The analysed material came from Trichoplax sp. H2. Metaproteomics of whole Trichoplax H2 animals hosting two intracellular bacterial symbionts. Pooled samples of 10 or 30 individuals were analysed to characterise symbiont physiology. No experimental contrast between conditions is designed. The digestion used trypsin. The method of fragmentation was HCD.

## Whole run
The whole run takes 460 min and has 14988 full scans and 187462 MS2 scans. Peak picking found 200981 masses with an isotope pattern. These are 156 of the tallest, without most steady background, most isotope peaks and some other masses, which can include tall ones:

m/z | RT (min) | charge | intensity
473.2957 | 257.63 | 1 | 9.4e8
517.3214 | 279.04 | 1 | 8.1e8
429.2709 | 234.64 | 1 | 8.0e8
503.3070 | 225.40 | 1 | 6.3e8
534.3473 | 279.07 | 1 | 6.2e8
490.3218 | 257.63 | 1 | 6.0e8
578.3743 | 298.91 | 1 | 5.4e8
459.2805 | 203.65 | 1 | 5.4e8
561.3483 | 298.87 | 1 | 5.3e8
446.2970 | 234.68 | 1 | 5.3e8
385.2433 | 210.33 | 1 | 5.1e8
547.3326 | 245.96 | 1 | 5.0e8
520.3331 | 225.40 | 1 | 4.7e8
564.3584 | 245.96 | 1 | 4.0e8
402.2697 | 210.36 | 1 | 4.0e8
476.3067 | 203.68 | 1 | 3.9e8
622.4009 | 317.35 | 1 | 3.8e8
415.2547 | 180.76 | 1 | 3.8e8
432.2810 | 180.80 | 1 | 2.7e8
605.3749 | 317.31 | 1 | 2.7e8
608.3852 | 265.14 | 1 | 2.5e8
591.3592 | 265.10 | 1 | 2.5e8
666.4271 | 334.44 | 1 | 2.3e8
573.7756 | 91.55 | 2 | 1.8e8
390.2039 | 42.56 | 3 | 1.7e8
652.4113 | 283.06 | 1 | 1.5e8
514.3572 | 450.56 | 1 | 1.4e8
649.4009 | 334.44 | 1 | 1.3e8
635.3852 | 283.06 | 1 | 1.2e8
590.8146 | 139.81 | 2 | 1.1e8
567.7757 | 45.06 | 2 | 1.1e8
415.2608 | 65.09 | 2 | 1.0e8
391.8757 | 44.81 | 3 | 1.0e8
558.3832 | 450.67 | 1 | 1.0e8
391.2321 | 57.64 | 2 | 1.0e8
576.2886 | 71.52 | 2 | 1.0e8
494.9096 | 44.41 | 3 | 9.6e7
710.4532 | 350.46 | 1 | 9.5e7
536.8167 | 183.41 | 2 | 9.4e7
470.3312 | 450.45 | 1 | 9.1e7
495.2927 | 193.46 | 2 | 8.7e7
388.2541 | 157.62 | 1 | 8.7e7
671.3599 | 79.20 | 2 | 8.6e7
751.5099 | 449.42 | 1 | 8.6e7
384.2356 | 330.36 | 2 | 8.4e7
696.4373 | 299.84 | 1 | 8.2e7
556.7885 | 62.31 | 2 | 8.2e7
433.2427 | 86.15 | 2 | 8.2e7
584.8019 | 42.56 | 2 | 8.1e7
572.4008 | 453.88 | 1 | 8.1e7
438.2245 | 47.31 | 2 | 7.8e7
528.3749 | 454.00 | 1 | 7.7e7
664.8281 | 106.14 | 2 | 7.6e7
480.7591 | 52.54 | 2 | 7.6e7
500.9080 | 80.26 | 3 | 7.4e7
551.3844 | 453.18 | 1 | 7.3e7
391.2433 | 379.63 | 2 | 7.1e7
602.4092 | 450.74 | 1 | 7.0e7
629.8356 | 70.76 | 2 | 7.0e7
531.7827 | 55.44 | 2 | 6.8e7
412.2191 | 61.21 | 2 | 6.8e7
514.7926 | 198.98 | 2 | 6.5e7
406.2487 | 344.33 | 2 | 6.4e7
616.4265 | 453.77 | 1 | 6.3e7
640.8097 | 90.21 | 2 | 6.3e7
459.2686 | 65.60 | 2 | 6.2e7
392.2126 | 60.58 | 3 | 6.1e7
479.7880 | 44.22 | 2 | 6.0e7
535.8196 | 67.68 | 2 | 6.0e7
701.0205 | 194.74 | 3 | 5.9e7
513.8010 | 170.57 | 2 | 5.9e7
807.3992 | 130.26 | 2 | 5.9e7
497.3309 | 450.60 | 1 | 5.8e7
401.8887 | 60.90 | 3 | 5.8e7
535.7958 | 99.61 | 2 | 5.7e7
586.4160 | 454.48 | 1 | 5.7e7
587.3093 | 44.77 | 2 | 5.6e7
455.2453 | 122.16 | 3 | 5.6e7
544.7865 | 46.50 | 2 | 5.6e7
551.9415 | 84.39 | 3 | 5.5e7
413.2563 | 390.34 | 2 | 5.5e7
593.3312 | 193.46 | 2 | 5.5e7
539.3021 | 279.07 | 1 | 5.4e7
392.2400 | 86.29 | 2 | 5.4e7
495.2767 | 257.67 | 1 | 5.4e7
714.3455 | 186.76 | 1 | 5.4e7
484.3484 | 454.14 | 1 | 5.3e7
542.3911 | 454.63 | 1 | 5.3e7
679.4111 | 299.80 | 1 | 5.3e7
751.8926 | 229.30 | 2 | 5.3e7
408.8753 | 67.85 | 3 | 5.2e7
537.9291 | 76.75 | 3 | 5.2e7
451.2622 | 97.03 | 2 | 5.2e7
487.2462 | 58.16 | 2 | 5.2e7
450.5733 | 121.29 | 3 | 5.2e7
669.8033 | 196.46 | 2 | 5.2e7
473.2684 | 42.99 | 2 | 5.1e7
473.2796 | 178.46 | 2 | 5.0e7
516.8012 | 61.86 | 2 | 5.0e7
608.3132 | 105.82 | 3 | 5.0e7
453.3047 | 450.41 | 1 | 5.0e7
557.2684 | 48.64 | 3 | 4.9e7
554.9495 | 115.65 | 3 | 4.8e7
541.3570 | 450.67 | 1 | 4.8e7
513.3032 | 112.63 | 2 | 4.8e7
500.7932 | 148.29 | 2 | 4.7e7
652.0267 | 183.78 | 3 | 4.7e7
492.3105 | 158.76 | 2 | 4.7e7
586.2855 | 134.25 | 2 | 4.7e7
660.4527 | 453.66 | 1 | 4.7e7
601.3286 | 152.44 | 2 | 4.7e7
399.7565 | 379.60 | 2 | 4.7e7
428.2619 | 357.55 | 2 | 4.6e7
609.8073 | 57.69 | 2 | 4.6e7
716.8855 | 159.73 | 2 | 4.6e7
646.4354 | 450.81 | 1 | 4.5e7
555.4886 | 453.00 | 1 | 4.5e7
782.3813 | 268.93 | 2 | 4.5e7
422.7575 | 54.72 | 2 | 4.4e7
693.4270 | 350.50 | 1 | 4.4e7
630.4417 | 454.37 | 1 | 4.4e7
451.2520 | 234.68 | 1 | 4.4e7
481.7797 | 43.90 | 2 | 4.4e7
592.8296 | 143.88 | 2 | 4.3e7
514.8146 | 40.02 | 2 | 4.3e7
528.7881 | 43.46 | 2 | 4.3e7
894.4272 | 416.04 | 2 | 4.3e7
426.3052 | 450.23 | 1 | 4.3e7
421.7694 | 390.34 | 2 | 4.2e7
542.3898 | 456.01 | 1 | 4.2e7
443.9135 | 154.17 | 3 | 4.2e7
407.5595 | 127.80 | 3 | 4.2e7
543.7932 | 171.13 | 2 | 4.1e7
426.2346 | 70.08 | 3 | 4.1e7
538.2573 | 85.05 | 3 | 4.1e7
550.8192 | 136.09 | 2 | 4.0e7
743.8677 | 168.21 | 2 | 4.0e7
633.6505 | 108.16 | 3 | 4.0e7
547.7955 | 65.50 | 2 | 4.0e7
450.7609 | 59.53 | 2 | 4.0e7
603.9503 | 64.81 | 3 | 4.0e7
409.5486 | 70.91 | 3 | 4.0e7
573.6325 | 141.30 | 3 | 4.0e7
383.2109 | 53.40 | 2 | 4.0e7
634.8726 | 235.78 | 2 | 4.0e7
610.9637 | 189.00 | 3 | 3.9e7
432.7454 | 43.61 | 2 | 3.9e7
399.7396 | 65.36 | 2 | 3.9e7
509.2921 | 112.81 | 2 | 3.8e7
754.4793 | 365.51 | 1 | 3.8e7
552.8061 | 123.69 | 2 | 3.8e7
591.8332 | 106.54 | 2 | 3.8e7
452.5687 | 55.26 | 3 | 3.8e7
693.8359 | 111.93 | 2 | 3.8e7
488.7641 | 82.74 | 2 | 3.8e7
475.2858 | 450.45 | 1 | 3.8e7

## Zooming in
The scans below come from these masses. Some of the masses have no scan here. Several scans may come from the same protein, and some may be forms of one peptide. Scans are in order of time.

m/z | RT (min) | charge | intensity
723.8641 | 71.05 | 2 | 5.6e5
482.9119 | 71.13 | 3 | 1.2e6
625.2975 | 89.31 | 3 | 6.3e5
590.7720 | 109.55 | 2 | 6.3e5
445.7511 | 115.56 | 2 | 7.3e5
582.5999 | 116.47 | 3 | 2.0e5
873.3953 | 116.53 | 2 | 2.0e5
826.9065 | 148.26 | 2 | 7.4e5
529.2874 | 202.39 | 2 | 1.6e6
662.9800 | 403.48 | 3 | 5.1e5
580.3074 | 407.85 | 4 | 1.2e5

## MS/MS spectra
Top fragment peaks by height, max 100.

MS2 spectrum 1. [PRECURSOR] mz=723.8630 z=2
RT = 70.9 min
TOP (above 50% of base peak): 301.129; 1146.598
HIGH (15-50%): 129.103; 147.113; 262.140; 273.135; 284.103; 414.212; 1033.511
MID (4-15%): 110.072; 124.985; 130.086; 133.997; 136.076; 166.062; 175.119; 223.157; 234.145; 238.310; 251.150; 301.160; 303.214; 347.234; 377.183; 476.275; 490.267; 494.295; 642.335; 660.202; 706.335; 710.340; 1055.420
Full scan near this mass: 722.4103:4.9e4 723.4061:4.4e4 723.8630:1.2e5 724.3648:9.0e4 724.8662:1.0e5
Fragment annotation: 147.113 is y1 +K; 262.140 is y2 +D; 476.275 is y4 +TI; 1033.511 is y9; 1146.598 is y10 +I; 642.335 is y11²⁺ +H; 301.129 is b2 +YH; 414.212 is b3 +I; 129.103 is y1-H2O; 130.086 is y1-NH3; 377.183 is b6-H2O²⁺; 273.135 is a2; 223.157 is int HI-CO; 251.150 is int HI; 110.072 is Imm-H; 136.076 is Imm-Y
Top hit: YHIQQTAETIDK
Confidence: 95%
From: Choline/carnitine acyltransferase domain-containing protein (TRIADDRAFT_33379, B3SCI6, Trichoplax adhaerens)

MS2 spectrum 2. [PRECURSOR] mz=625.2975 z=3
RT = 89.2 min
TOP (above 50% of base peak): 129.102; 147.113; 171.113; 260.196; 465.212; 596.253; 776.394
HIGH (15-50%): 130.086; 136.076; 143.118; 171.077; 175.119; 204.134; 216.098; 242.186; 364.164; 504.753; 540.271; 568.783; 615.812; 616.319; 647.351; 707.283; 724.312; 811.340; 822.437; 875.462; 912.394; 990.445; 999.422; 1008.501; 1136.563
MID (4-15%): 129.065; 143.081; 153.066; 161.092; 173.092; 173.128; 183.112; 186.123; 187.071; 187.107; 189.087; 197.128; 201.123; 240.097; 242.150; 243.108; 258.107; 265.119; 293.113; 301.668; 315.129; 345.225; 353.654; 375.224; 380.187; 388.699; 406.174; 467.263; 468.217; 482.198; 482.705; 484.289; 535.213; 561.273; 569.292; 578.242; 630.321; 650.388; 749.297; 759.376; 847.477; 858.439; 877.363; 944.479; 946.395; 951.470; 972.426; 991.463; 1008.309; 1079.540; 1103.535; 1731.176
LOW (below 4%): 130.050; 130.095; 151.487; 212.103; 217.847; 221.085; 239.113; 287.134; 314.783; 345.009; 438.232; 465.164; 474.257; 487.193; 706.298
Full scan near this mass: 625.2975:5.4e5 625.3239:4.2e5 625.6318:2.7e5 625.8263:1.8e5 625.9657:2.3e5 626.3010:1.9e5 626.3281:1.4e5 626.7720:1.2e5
Fragment annotation: 147.113 is y1 +K; 204.134 is y2 +G; 364.164 is y3 +C(cam); 465.212 is y4 +T; 596.253 is y5 +M; 724.312 is y6 +Q; 811.340 is y7 +S; 406.174 is y7²⁺; 912.394 is y8 +T; 999.422 is y9 +S; 242.186 is b2 +KL; 484.289 is b4 +NQ; 647.351 is b5 +Y; 776.394 is b6 +E; 388.699 is b6²⁺; 875.462 is b7 +V; 438.232 is b7²⁺; 129.102 is y1-H2O; 130.086 is y1-NH3; 186.123 is y2-H2O; 187.107 is y2-NH3; 578.242 is y5-H2O; 706.298 is y6-H2O; 707.283 is y6-NH3; 353.654 is y6-H2O²⁺; 467.263 is b4-NH3; 630.321 is b5-NH3; 380.187 is b6-NH3²⁺; 858.439 is b7-NH3; 944.479 is b8-H2O; 161.092 is int ST-CO; 171.077 is int ST-H2O; 189.087 is int ST; 216.098 is int SQ; 243.108 is int NQ; 265.119 is int YE-CO; 293.113 is int YE; 535.213 is int NQYE; 136.076 is Imm-Y
Top hit: KLNQYEVSTSQMTC(cam)GK
Confidence: 99%
From: Choline/carnitine acyltransferase domain-containing protein (TRIADDRAFT_33379, B3SCI6, Trichoplax adhaerens)

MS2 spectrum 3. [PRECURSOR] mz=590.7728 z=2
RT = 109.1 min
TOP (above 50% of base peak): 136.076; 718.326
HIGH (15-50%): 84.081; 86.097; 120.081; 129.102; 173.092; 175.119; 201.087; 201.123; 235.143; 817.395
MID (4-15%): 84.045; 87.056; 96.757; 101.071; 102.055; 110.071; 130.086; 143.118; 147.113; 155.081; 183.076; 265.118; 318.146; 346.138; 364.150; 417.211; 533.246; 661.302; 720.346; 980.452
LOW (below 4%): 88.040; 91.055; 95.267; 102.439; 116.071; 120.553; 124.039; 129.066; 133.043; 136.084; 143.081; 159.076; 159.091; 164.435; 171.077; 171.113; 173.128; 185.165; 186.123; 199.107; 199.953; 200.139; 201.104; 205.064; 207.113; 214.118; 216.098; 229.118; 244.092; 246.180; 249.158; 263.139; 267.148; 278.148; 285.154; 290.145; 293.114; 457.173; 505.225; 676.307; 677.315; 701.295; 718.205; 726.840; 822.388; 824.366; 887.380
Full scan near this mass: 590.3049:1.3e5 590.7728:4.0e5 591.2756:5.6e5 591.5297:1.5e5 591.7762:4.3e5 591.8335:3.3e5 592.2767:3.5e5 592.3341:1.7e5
Fragment annotation: 175.119 is y1 +R; 290.145 is y2 +D; 533.246 is y4 +GW; 661.302 is y5 +Q; 718.326 is y6 +G; 817.395 is y7 +V; 980.452 is y8 +Y; 201.087 is b2 +EA; 364.150 is b3 +Y; 701.295 is y6-NH3; 183.076 is b2-H2O; 346.138 is b3-H2O; 102.055 is a1; 173.092 is a2; 235.143 is int YV-CO; 263.139 is int YV; 285.154 is int VGQ; 84.045 is Imm-E-H2O; 88.040 is Imm-D; 101.071 is Imm-Q; 136.076 is Imm-Y; 159.091 is Imm-W
Top hit: EAYVGQGWDR
Confidence: 99%
From: Choline/carnitine acyltransferase domain-containing protein (TRIADDRAFT_33379, B3SCI6, Trichoplax adhaerens)

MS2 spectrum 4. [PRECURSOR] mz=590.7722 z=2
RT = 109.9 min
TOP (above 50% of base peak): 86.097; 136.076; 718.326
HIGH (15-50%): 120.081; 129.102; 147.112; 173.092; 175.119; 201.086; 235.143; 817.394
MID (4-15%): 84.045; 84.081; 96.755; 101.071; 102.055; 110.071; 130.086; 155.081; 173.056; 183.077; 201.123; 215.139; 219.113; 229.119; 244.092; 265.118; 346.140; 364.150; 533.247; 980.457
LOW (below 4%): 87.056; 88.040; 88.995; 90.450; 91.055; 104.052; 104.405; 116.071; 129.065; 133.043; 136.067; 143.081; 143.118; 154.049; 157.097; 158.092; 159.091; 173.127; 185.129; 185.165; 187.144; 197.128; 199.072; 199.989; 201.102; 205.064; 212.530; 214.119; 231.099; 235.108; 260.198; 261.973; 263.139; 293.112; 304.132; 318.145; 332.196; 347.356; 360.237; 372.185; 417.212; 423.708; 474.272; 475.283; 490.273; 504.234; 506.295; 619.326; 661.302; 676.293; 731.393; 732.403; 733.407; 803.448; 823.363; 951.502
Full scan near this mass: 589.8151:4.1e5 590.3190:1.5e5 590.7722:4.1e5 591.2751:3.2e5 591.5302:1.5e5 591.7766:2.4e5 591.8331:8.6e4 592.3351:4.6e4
The same precursor as scan 3. Recurring here: scan 3's b2, b3, y1, y4, y5, y6, y7 and y8.
Fragment annotation: 175.119 is y1 +R; 533.247 is y4 +GWD; 661.302 is y5 +Q; 718.326 is y6 +G; 817.394 is y7 +V; 980.457 is y8 +Y; 201.086 is b2 +EA; 364.150 is b3 +Y; 158.092 is y1-NH3; 183.077 is b2-H2O; 346.140 is b3-H2O; 102.055 is a1; 173.092 is a2; 129.102 is int VG-CO; 157.097 is int VG; 235.108 is int AY; 235.143 is int YV-CO; 263.139 is int YV; 84.045 is Imm-E-H2O; 88.040 is Imm-D; 101.071 is Imm-Q; 136.076 is Imm-Y; 159.091 is Imm-W
Top hit: EAYVGQGWDR
Confidence: 99%
From: Choline/carnitine acyltransferase domain-containing protein (TRIADDRAFT_33379, B3SCI6, Trichoplax adhaerens)

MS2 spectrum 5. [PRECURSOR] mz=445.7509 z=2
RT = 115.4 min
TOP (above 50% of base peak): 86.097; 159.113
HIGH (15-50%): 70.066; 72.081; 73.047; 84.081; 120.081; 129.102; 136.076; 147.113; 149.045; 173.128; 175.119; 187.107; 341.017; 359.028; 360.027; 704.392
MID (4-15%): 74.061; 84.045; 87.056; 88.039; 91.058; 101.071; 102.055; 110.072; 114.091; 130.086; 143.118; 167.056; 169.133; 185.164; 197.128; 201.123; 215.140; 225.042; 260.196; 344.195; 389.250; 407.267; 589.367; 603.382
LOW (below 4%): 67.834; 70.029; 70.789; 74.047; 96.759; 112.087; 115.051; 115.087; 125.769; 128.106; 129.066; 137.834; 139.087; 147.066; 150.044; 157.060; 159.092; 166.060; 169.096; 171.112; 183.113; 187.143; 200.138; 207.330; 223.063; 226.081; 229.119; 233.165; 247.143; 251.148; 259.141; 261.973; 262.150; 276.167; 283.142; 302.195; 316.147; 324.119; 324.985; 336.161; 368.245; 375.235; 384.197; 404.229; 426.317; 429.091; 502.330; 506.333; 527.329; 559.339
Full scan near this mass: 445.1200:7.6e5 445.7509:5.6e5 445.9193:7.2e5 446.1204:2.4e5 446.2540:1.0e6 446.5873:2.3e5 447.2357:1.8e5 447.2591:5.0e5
Fragment annotation: 175.119 is y1 +R; 276.167 is y2 +T; 389.250 is y3 +L; 502.330 is y4 +L; 589.367 is y5 +S; 704.392 is y6 +D; 187.107 is b2 +SV; 259.141 is y2-NH3; 169.096 is b2-H2O; 159.113 is a2; 316.147 is int DSL; 72.081 is Imm-V; 74.061 is Imm-T; 86.097 is Imm-L/I; 88.039 is Imm-D; 112.087 is Imm-R-NH3
Top hit: SVDSLLTR
Confidence: 99%
From: Choline/carnitine acyltransferase domain-containing protein (TRIADDRAFT_33379, B3SCI6, Trichoplax adhaerens)

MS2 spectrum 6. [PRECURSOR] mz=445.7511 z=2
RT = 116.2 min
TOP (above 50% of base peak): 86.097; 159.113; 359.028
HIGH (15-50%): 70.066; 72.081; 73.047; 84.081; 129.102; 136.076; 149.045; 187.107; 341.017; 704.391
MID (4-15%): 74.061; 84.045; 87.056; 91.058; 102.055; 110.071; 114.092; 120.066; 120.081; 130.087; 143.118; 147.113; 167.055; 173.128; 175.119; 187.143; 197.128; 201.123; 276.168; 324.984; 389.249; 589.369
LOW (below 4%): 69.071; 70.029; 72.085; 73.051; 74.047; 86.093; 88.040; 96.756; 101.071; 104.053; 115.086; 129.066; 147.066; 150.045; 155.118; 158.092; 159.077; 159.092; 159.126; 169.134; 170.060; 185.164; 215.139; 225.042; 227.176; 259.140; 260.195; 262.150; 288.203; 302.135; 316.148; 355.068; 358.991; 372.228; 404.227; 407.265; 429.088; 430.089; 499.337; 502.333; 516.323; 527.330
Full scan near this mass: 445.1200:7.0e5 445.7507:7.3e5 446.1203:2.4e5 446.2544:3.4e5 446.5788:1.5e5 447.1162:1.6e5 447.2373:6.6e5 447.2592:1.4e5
Same precursor as scan 5. The peaks in common include that scan's b2, y1, y2, y3, y4, y5 and y6.
Fragment annotation: 175.119 is y1 +R; 276.168 is y2 +T; 389.249 is y3 +L; 502.333 is y4 +L; 589.369 is y5 +S; 704.391 is y6 +D; 187.107 is b2 +SV; 302.135 is b3 +D; 158.092 is y1-NH3; 259.140 is y2-NH3; 372.228 is y3-NH3; 159.113 is a2; 316.148 is int DSL; 72.081 is Imm-V; 74.061 is Imm-T; 86.097 is Imm-L/I; 88.040 is Imm-D
Top hit: SVDSLLTR
Confidence: 99%
From: Choline/carnitine acyltransferase domain-containing protein (TRIADDRAFT_33379, B3SCI6, Trichoplax adhaerens)

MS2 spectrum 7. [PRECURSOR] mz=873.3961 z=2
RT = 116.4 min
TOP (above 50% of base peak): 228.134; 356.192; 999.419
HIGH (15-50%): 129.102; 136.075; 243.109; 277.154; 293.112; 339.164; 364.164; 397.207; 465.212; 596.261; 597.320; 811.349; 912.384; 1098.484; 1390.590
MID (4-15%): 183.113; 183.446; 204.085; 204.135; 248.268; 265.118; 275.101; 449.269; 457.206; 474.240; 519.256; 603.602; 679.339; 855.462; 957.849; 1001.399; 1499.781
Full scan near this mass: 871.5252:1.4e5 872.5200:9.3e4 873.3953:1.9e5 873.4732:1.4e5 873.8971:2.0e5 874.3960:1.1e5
Against scan 2, this peptide measures about 128.09 Da lighter. The peaks in common include scan 2's y2, y3, y4, y5, y7, y8 and y9. Moved by the same mass: that scan's b4 to 356.192 (b3 here), b5 to 519.256 (b4 here).
Fragment annotation: 204.135 is y2 +GK; 364.164 is y3 +C(cam); 465.212 is y4 +T; 596.261 is y5 +M; 811.349 is y7 +SQ; 912.384 is y8 +T; 999.419 is y9 +S; 1098.484 is y10 +V; 1390.590 is y12 +YE; 228.134 is b2 +LN; 356.192 is b3 +Q; 519.256 is b4 +Y; 129.102 is y1-H2O; 339.164 is b3-NH3; 243.109 is int NQ; 265.118 is int YE-CO; 275.101 is int YE-H2O; 293.112 is int YE; 136.075 is Imm-Y
Top hit: LNQYEVSTSQMTC(cam)GK
Confidence: 99%
From: Choline/carnitine acyltransferase domain-containing protein (TRIADDRAFT_33379, B3SCI6, Trichoplax adhaerens)

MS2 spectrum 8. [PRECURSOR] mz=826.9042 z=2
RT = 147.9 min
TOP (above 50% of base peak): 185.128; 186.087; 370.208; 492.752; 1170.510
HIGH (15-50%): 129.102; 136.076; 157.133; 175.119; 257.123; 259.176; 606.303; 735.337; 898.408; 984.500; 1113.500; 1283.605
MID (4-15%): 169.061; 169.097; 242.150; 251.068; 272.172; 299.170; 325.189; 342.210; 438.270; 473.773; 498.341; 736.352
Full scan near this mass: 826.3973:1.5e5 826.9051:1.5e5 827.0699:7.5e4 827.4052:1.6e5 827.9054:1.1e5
Fragment annotation: 175.119 is y1 +R; 606.303 is y5; 898.408 is y7 +YE; 1113.500 is y9 +SQ; 1170.510 is y10 +G; 1283.605 is y11 +L; 185.128 is b2 +LA; 242.150 is b3 +G; 370.208 is b4 +Q; 342.210 is y3-NH3; 157.133 is a2; 186.087 is int GQ; 257.123 is int AGQ; 299.170 is int GQL; 136.076 is Imm-Y
Top hit: LAGQLGSQYESC(cam)ALR
Confidence: 99%
From: Choline/carnitine acyltransferase domain-containing protein (TRIADDRAFT_33379, B3SCI6, Trichoplax adhaerens)

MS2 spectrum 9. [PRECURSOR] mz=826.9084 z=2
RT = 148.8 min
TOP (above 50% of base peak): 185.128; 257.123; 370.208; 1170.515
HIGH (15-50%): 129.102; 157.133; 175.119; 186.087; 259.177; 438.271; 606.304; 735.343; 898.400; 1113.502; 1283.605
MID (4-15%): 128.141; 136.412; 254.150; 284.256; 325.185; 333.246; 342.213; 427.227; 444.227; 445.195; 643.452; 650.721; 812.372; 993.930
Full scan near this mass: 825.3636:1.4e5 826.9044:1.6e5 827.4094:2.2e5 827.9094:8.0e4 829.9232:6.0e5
Same precursor as scan 8. The peaks in common include scan 8's b2, b4, y1, y5, y7, y9, y10 and y11.
Fragment annotation: 175.119 is y1 +R; 606.304 is y5; 735.343 is y6 +E; 898.400 is y7 +Y; 1113.502 is y9 +SQ; 1170.515 is y10 +G; 1283.605 is y11 +L; 185.128 is b2 +LA; 370.208 is b4 +GQ; 342.213 is y3-NH3; 157.133 is a2; 186.087 is int GQ; 257.123 is int AGQ
Top hit: LAGQLGSQYESC(cam)ALR
Confidence: 99%
From: Choline/carnitine acyltransferase domain-containing protein (TRIADDRAFT_33379, B3SCI6, Trichoplax adhaerens)

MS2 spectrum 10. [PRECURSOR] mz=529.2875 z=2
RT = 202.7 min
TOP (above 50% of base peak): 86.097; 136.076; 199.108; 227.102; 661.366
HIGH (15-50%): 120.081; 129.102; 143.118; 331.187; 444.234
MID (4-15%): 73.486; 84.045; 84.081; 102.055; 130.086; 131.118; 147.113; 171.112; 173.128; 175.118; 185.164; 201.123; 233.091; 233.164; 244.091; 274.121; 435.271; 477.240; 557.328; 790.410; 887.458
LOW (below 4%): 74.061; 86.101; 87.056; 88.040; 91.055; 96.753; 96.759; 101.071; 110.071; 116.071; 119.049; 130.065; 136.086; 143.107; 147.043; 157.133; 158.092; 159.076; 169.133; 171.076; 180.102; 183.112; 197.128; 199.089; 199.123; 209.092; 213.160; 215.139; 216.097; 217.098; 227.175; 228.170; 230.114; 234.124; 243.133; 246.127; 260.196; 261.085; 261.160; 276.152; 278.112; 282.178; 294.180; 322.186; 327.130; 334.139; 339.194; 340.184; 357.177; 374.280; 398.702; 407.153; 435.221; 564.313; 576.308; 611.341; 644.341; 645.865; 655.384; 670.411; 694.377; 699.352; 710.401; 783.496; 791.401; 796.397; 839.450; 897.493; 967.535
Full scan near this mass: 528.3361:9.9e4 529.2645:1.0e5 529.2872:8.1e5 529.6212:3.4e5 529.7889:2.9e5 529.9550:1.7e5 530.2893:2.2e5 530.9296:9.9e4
Fragment annotation: 175.118 is y1 +R; 322.186 is y2 +F; 435.271 is y3 +L; 564.313 is y4 +E; 661.366 is y5 +P; 331.187 is y5²⁺; 790.410 is y6 +E; 887.458 is y7 +P; 444.234 is y7²⁺; 171.112 is b2 +GL; 158.092 is y1-NH3; 644.341 is y5-NH3; 143.118 is a2; 199.108 is int PE-CO; 209.092 is int PE-H2O; 215.139 is int EL-CO; 227.102 is int PE; 233.164 is int LF-CO; 243.133 is int EL; 261.160 is int LF; 340.184 is int LPE; 84.045 is Imm-E-H2O; 86.097 is Imm-L/I; 102.055 is Imm-E; 120.081 is Imm-F
Top hit: GLPEPELFR
Confidence: 99%
From: Choline/carnitine acyltransferase domain-containing protein (TRIADDRAFT_33379, B3SCI6, Trichoplax adhaerens)

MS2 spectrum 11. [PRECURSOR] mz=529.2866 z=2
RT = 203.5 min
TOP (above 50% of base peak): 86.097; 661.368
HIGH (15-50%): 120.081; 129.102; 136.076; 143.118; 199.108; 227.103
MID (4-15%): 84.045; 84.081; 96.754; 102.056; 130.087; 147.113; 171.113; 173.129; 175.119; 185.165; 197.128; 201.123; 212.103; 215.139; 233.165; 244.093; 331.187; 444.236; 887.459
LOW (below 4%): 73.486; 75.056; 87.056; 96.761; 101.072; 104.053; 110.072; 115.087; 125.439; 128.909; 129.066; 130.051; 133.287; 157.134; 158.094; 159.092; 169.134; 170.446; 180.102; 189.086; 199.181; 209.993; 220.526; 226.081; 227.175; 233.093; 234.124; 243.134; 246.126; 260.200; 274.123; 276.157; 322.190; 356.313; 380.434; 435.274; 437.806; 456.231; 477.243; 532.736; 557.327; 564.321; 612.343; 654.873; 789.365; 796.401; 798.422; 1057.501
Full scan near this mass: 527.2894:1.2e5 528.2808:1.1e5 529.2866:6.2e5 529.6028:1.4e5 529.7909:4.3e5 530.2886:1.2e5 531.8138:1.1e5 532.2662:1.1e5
Same precursor as scan 10. The peaks in common include scan 10's y1, y2, y3, y4, y5, y5²⁺, y7 and y7²⁺.
Fragment annotation: 175.119 is y1 +R; 322.190 is y2 +F; 435.274 is y3 +L; 564.321 is y4 +E; 661.368 is y5 +P; 331.187 is y5²⁺; 887.459 is y7 +PE; 444.236 is y7²⁺; 171.113 is b2 +GL; 158.094 is y1-NH3; 143.118 is a2; 199.108 is int PE-CO; 215.139 is int EL-CO; 227.103 is int PE; 243.134 is int EL; 84.045 is Imm-E-H2O; 86.097 is Imm-L/I; 102.056 is Imm-E; 120.081 is Imm-F
Top hit: GLPEPELFR
Confidence: 99%
From: Choline/carnitine acyltransferase domain-containing protein (TRIADDRAFT_33379, B3SCI6, Trichoplax adhaerens)

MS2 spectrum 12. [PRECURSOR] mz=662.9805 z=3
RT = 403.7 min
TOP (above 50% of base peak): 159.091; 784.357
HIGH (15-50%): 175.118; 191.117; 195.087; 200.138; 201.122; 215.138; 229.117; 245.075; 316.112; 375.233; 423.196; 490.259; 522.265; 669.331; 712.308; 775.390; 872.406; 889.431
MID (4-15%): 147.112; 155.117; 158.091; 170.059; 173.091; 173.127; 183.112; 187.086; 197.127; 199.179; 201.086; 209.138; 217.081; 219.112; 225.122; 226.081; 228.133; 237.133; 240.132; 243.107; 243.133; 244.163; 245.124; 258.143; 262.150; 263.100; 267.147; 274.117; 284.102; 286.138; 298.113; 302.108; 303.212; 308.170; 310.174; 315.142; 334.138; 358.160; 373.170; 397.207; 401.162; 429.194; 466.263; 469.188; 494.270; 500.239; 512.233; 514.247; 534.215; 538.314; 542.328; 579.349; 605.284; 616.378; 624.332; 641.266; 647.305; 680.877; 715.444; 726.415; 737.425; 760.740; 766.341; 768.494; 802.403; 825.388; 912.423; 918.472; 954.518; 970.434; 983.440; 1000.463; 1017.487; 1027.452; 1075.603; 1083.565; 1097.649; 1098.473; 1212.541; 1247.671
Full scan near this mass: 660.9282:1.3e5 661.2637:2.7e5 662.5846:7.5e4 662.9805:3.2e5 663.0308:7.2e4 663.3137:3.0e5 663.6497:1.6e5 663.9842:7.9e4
Fragment annotation: 175.118 is y1 +R; 262.150 is y2 +S; 375.233 is y3 +I; 490.259 is y4 +D; 605.284 is y5 +D; 775.390 is y7 +LG; 889.431 is y8 +N; 1017.487 is y9 +Q; 195.087 is b2 +HG; 308.170 is b3 +I; 423.196 is b4 +D; 522.265 is b5 +V; 669.331 is b6 +F; 784.357 is b7 +D; 970.434 is b8 +W; 1212.541 is b10 +QN; 158.091 is y1-NH3; 245.124 is y2-NH3; 872.406 is y8-NH3; 1000.463 is y9-NH3; 500.239 is y9-H2O²⁺; 766.341 is b7-H2O; 494.270 is a5; 173.127 is int IS-CO; 183.112 is int IS-H2O; 200.138 is int NL-CO; 201.122 is int IS; 228.133 is int NL; 229.117 is int ID; 243.107 is int QN; 263.100 is int FD; 286.138 is int GID; 315.142 is int WQ; 401.162 is int LGDD; 159.091 is Imm-W
Top hit: HGIDVFDWQNLGDDISR
Confidence: 99%
From: Choline/carnitine acyltransferase domain-containing protein (TRIADDRAFT_33379, B3SCI6, Trichoplax adhaerens)

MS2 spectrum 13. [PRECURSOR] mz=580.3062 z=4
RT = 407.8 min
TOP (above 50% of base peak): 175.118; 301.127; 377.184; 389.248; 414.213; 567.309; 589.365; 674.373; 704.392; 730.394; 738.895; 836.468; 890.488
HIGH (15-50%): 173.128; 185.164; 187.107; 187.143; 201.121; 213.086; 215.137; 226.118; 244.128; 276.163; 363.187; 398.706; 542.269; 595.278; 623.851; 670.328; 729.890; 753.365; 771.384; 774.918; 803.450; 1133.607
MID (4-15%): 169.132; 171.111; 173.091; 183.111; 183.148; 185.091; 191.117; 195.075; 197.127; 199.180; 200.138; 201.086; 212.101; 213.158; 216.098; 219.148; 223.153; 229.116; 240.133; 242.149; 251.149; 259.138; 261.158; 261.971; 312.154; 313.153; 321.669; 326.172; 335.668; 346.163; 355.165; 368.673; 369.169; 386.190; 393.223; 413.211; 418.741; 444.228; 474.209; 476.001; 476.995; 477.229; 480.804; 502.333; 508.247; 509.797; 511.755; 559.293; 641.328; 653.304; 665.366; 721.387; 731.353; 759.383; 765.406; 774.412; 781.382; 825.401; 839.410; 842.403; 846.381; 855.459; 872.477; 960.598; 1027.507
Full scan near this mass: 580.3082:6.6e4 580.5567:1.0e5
Relative to scan 1, the neutral mass is about 871.48 Da heavier. Recurring here: scan 1's b2 and b3. Moved by the same mass: that scan's y2 to 1133.607 (y10 here).
Fragment annotation: 175.118 is y1 +R; 276.163 is y2 +T; 389.248 is y3 +L; 502.333 is y4 +L; 589.365 is y5 +S; 704.392 is y6 +D; 803.450 is y7 +V; 890.488 is y8 +S; 509.797 is y9²⁺ +K; 1133.607 is y10 +D; 567.309 is y10²⁺; 623.851 is y11²⁺ +I; 674.373 is y12²⁺ +T; 738.895 is y13²⁺ +E; 774.412 is y14²⁺ +A; 301.127 is b2 +YH; 414.213 is b3 +I; 542.269 is b4 +Q; 670.328 is b5 +Q; 335.668 is b5²⁺; 771.384 is b6 +T; 386.190 is b6²⁺; 842.403 is b7 +A; 259.138 is y2-NH3; 393.223 is y7-H2O²⁺; 872.477 is y8-H2O; 665.366 is y12-H2O²⁺; 729.890 is y13-H2O²⁺; 765.406 is y14-H2O²⁺; 653.304 is b5-NH3; 753.365 is b6-H2O; 377.184 is b6-H2O²⁺; 477.229 is b8-H2O²⁺; 173.091 is int TA; 173.128 is int SL-CO; 183.111 is int SL-H2O; 187.107 is int SV; 187.143 is int TI-CO; 197.127 is int TI-H2O; 201.086 is int AE; 201.121 is int SL; 215.137 is int TI; 223.153 is int HI-CO; 229.116 is int ID; 242.149 is int IQ; 244.128 is int DK; 251.149 is int HI; 730.394 is y13-H2O²⁺ isotope
Top hit: YHIQQTAETIDKSVDSLLTR
Confidence: 99%
From: Choline/carnitine acyltransferase domain-containing protein (TRIADDRAFT_33379, B3SCI6, Trichoplax adhaerens)

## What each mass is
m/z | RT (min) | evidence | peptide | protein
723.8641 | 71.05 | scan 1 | YHIQQTAETIDK | Choline/carnitine acyltransferase domain-containing protein (B3SCI6)
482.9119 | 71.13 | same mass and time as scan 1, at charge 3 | YHIQQTAETIDK | Choline/carnitine acyltransferase domain-containing protein (B3SCI6)
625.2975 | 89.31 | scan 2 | KLNQYEVSTSQMTC(cam)GK | Choline/carnitine acyltransferase domain-containing protein (B3SCI6)
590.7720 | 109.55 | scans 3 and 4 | EAYVGQGWDR | Choline/carnitine acyltransferase domain-containing protein (B3SCI6)
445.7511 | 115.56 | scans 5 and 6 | SVDSLLTR | Choline/carnitine acyltransferase domain-containing protein (B3SCI6)
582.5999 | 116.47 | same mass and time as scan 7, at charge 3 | LNQYEVSTSQMTC(cam)GK | Choline/carnitine acyltransferase domain-containing protein (B3SCI6)
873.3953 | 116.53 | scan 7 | LNQYEVSTSQMTC(cam)GK | Choline/carnitine acyltransferase domain-containing protein (B3SCI6)
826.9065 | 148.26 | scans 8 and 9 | LAGQLGSQYESC(cam)ALR | Choline/carnitine acyltransferase domain-containing protein (B3SCI6)
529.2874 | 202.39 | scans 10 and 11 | GLPEPELFR | Choline/carnitine acyltransferase domain-containing protein (B3SCI6)
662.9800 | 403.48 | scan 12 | HGIDVFDWQNLGDDISR | Choline/carnitine acyltransferase domain-containing protein (B3SCI6)
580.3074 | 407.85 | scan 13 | YHIQQTAETIDKSVDSLLTR | Choline/carnitine acyltransferase domain-containing protein (B3SCI6)

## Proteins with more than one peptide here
- Scans 1, 2, 3, 4, 5, 6, 7, 8, 9, 10, 11, 12 and 13: 9 peptides of Choline/carnitine acyltransferase domain-containing protein (TRIADDRAFT_33379, B3SCI6, Trichoplax adhaerens). These scans cover residues 163-179, 379-398, 432-446, 497-506, 519-527 and 533-548 of its 614 residues.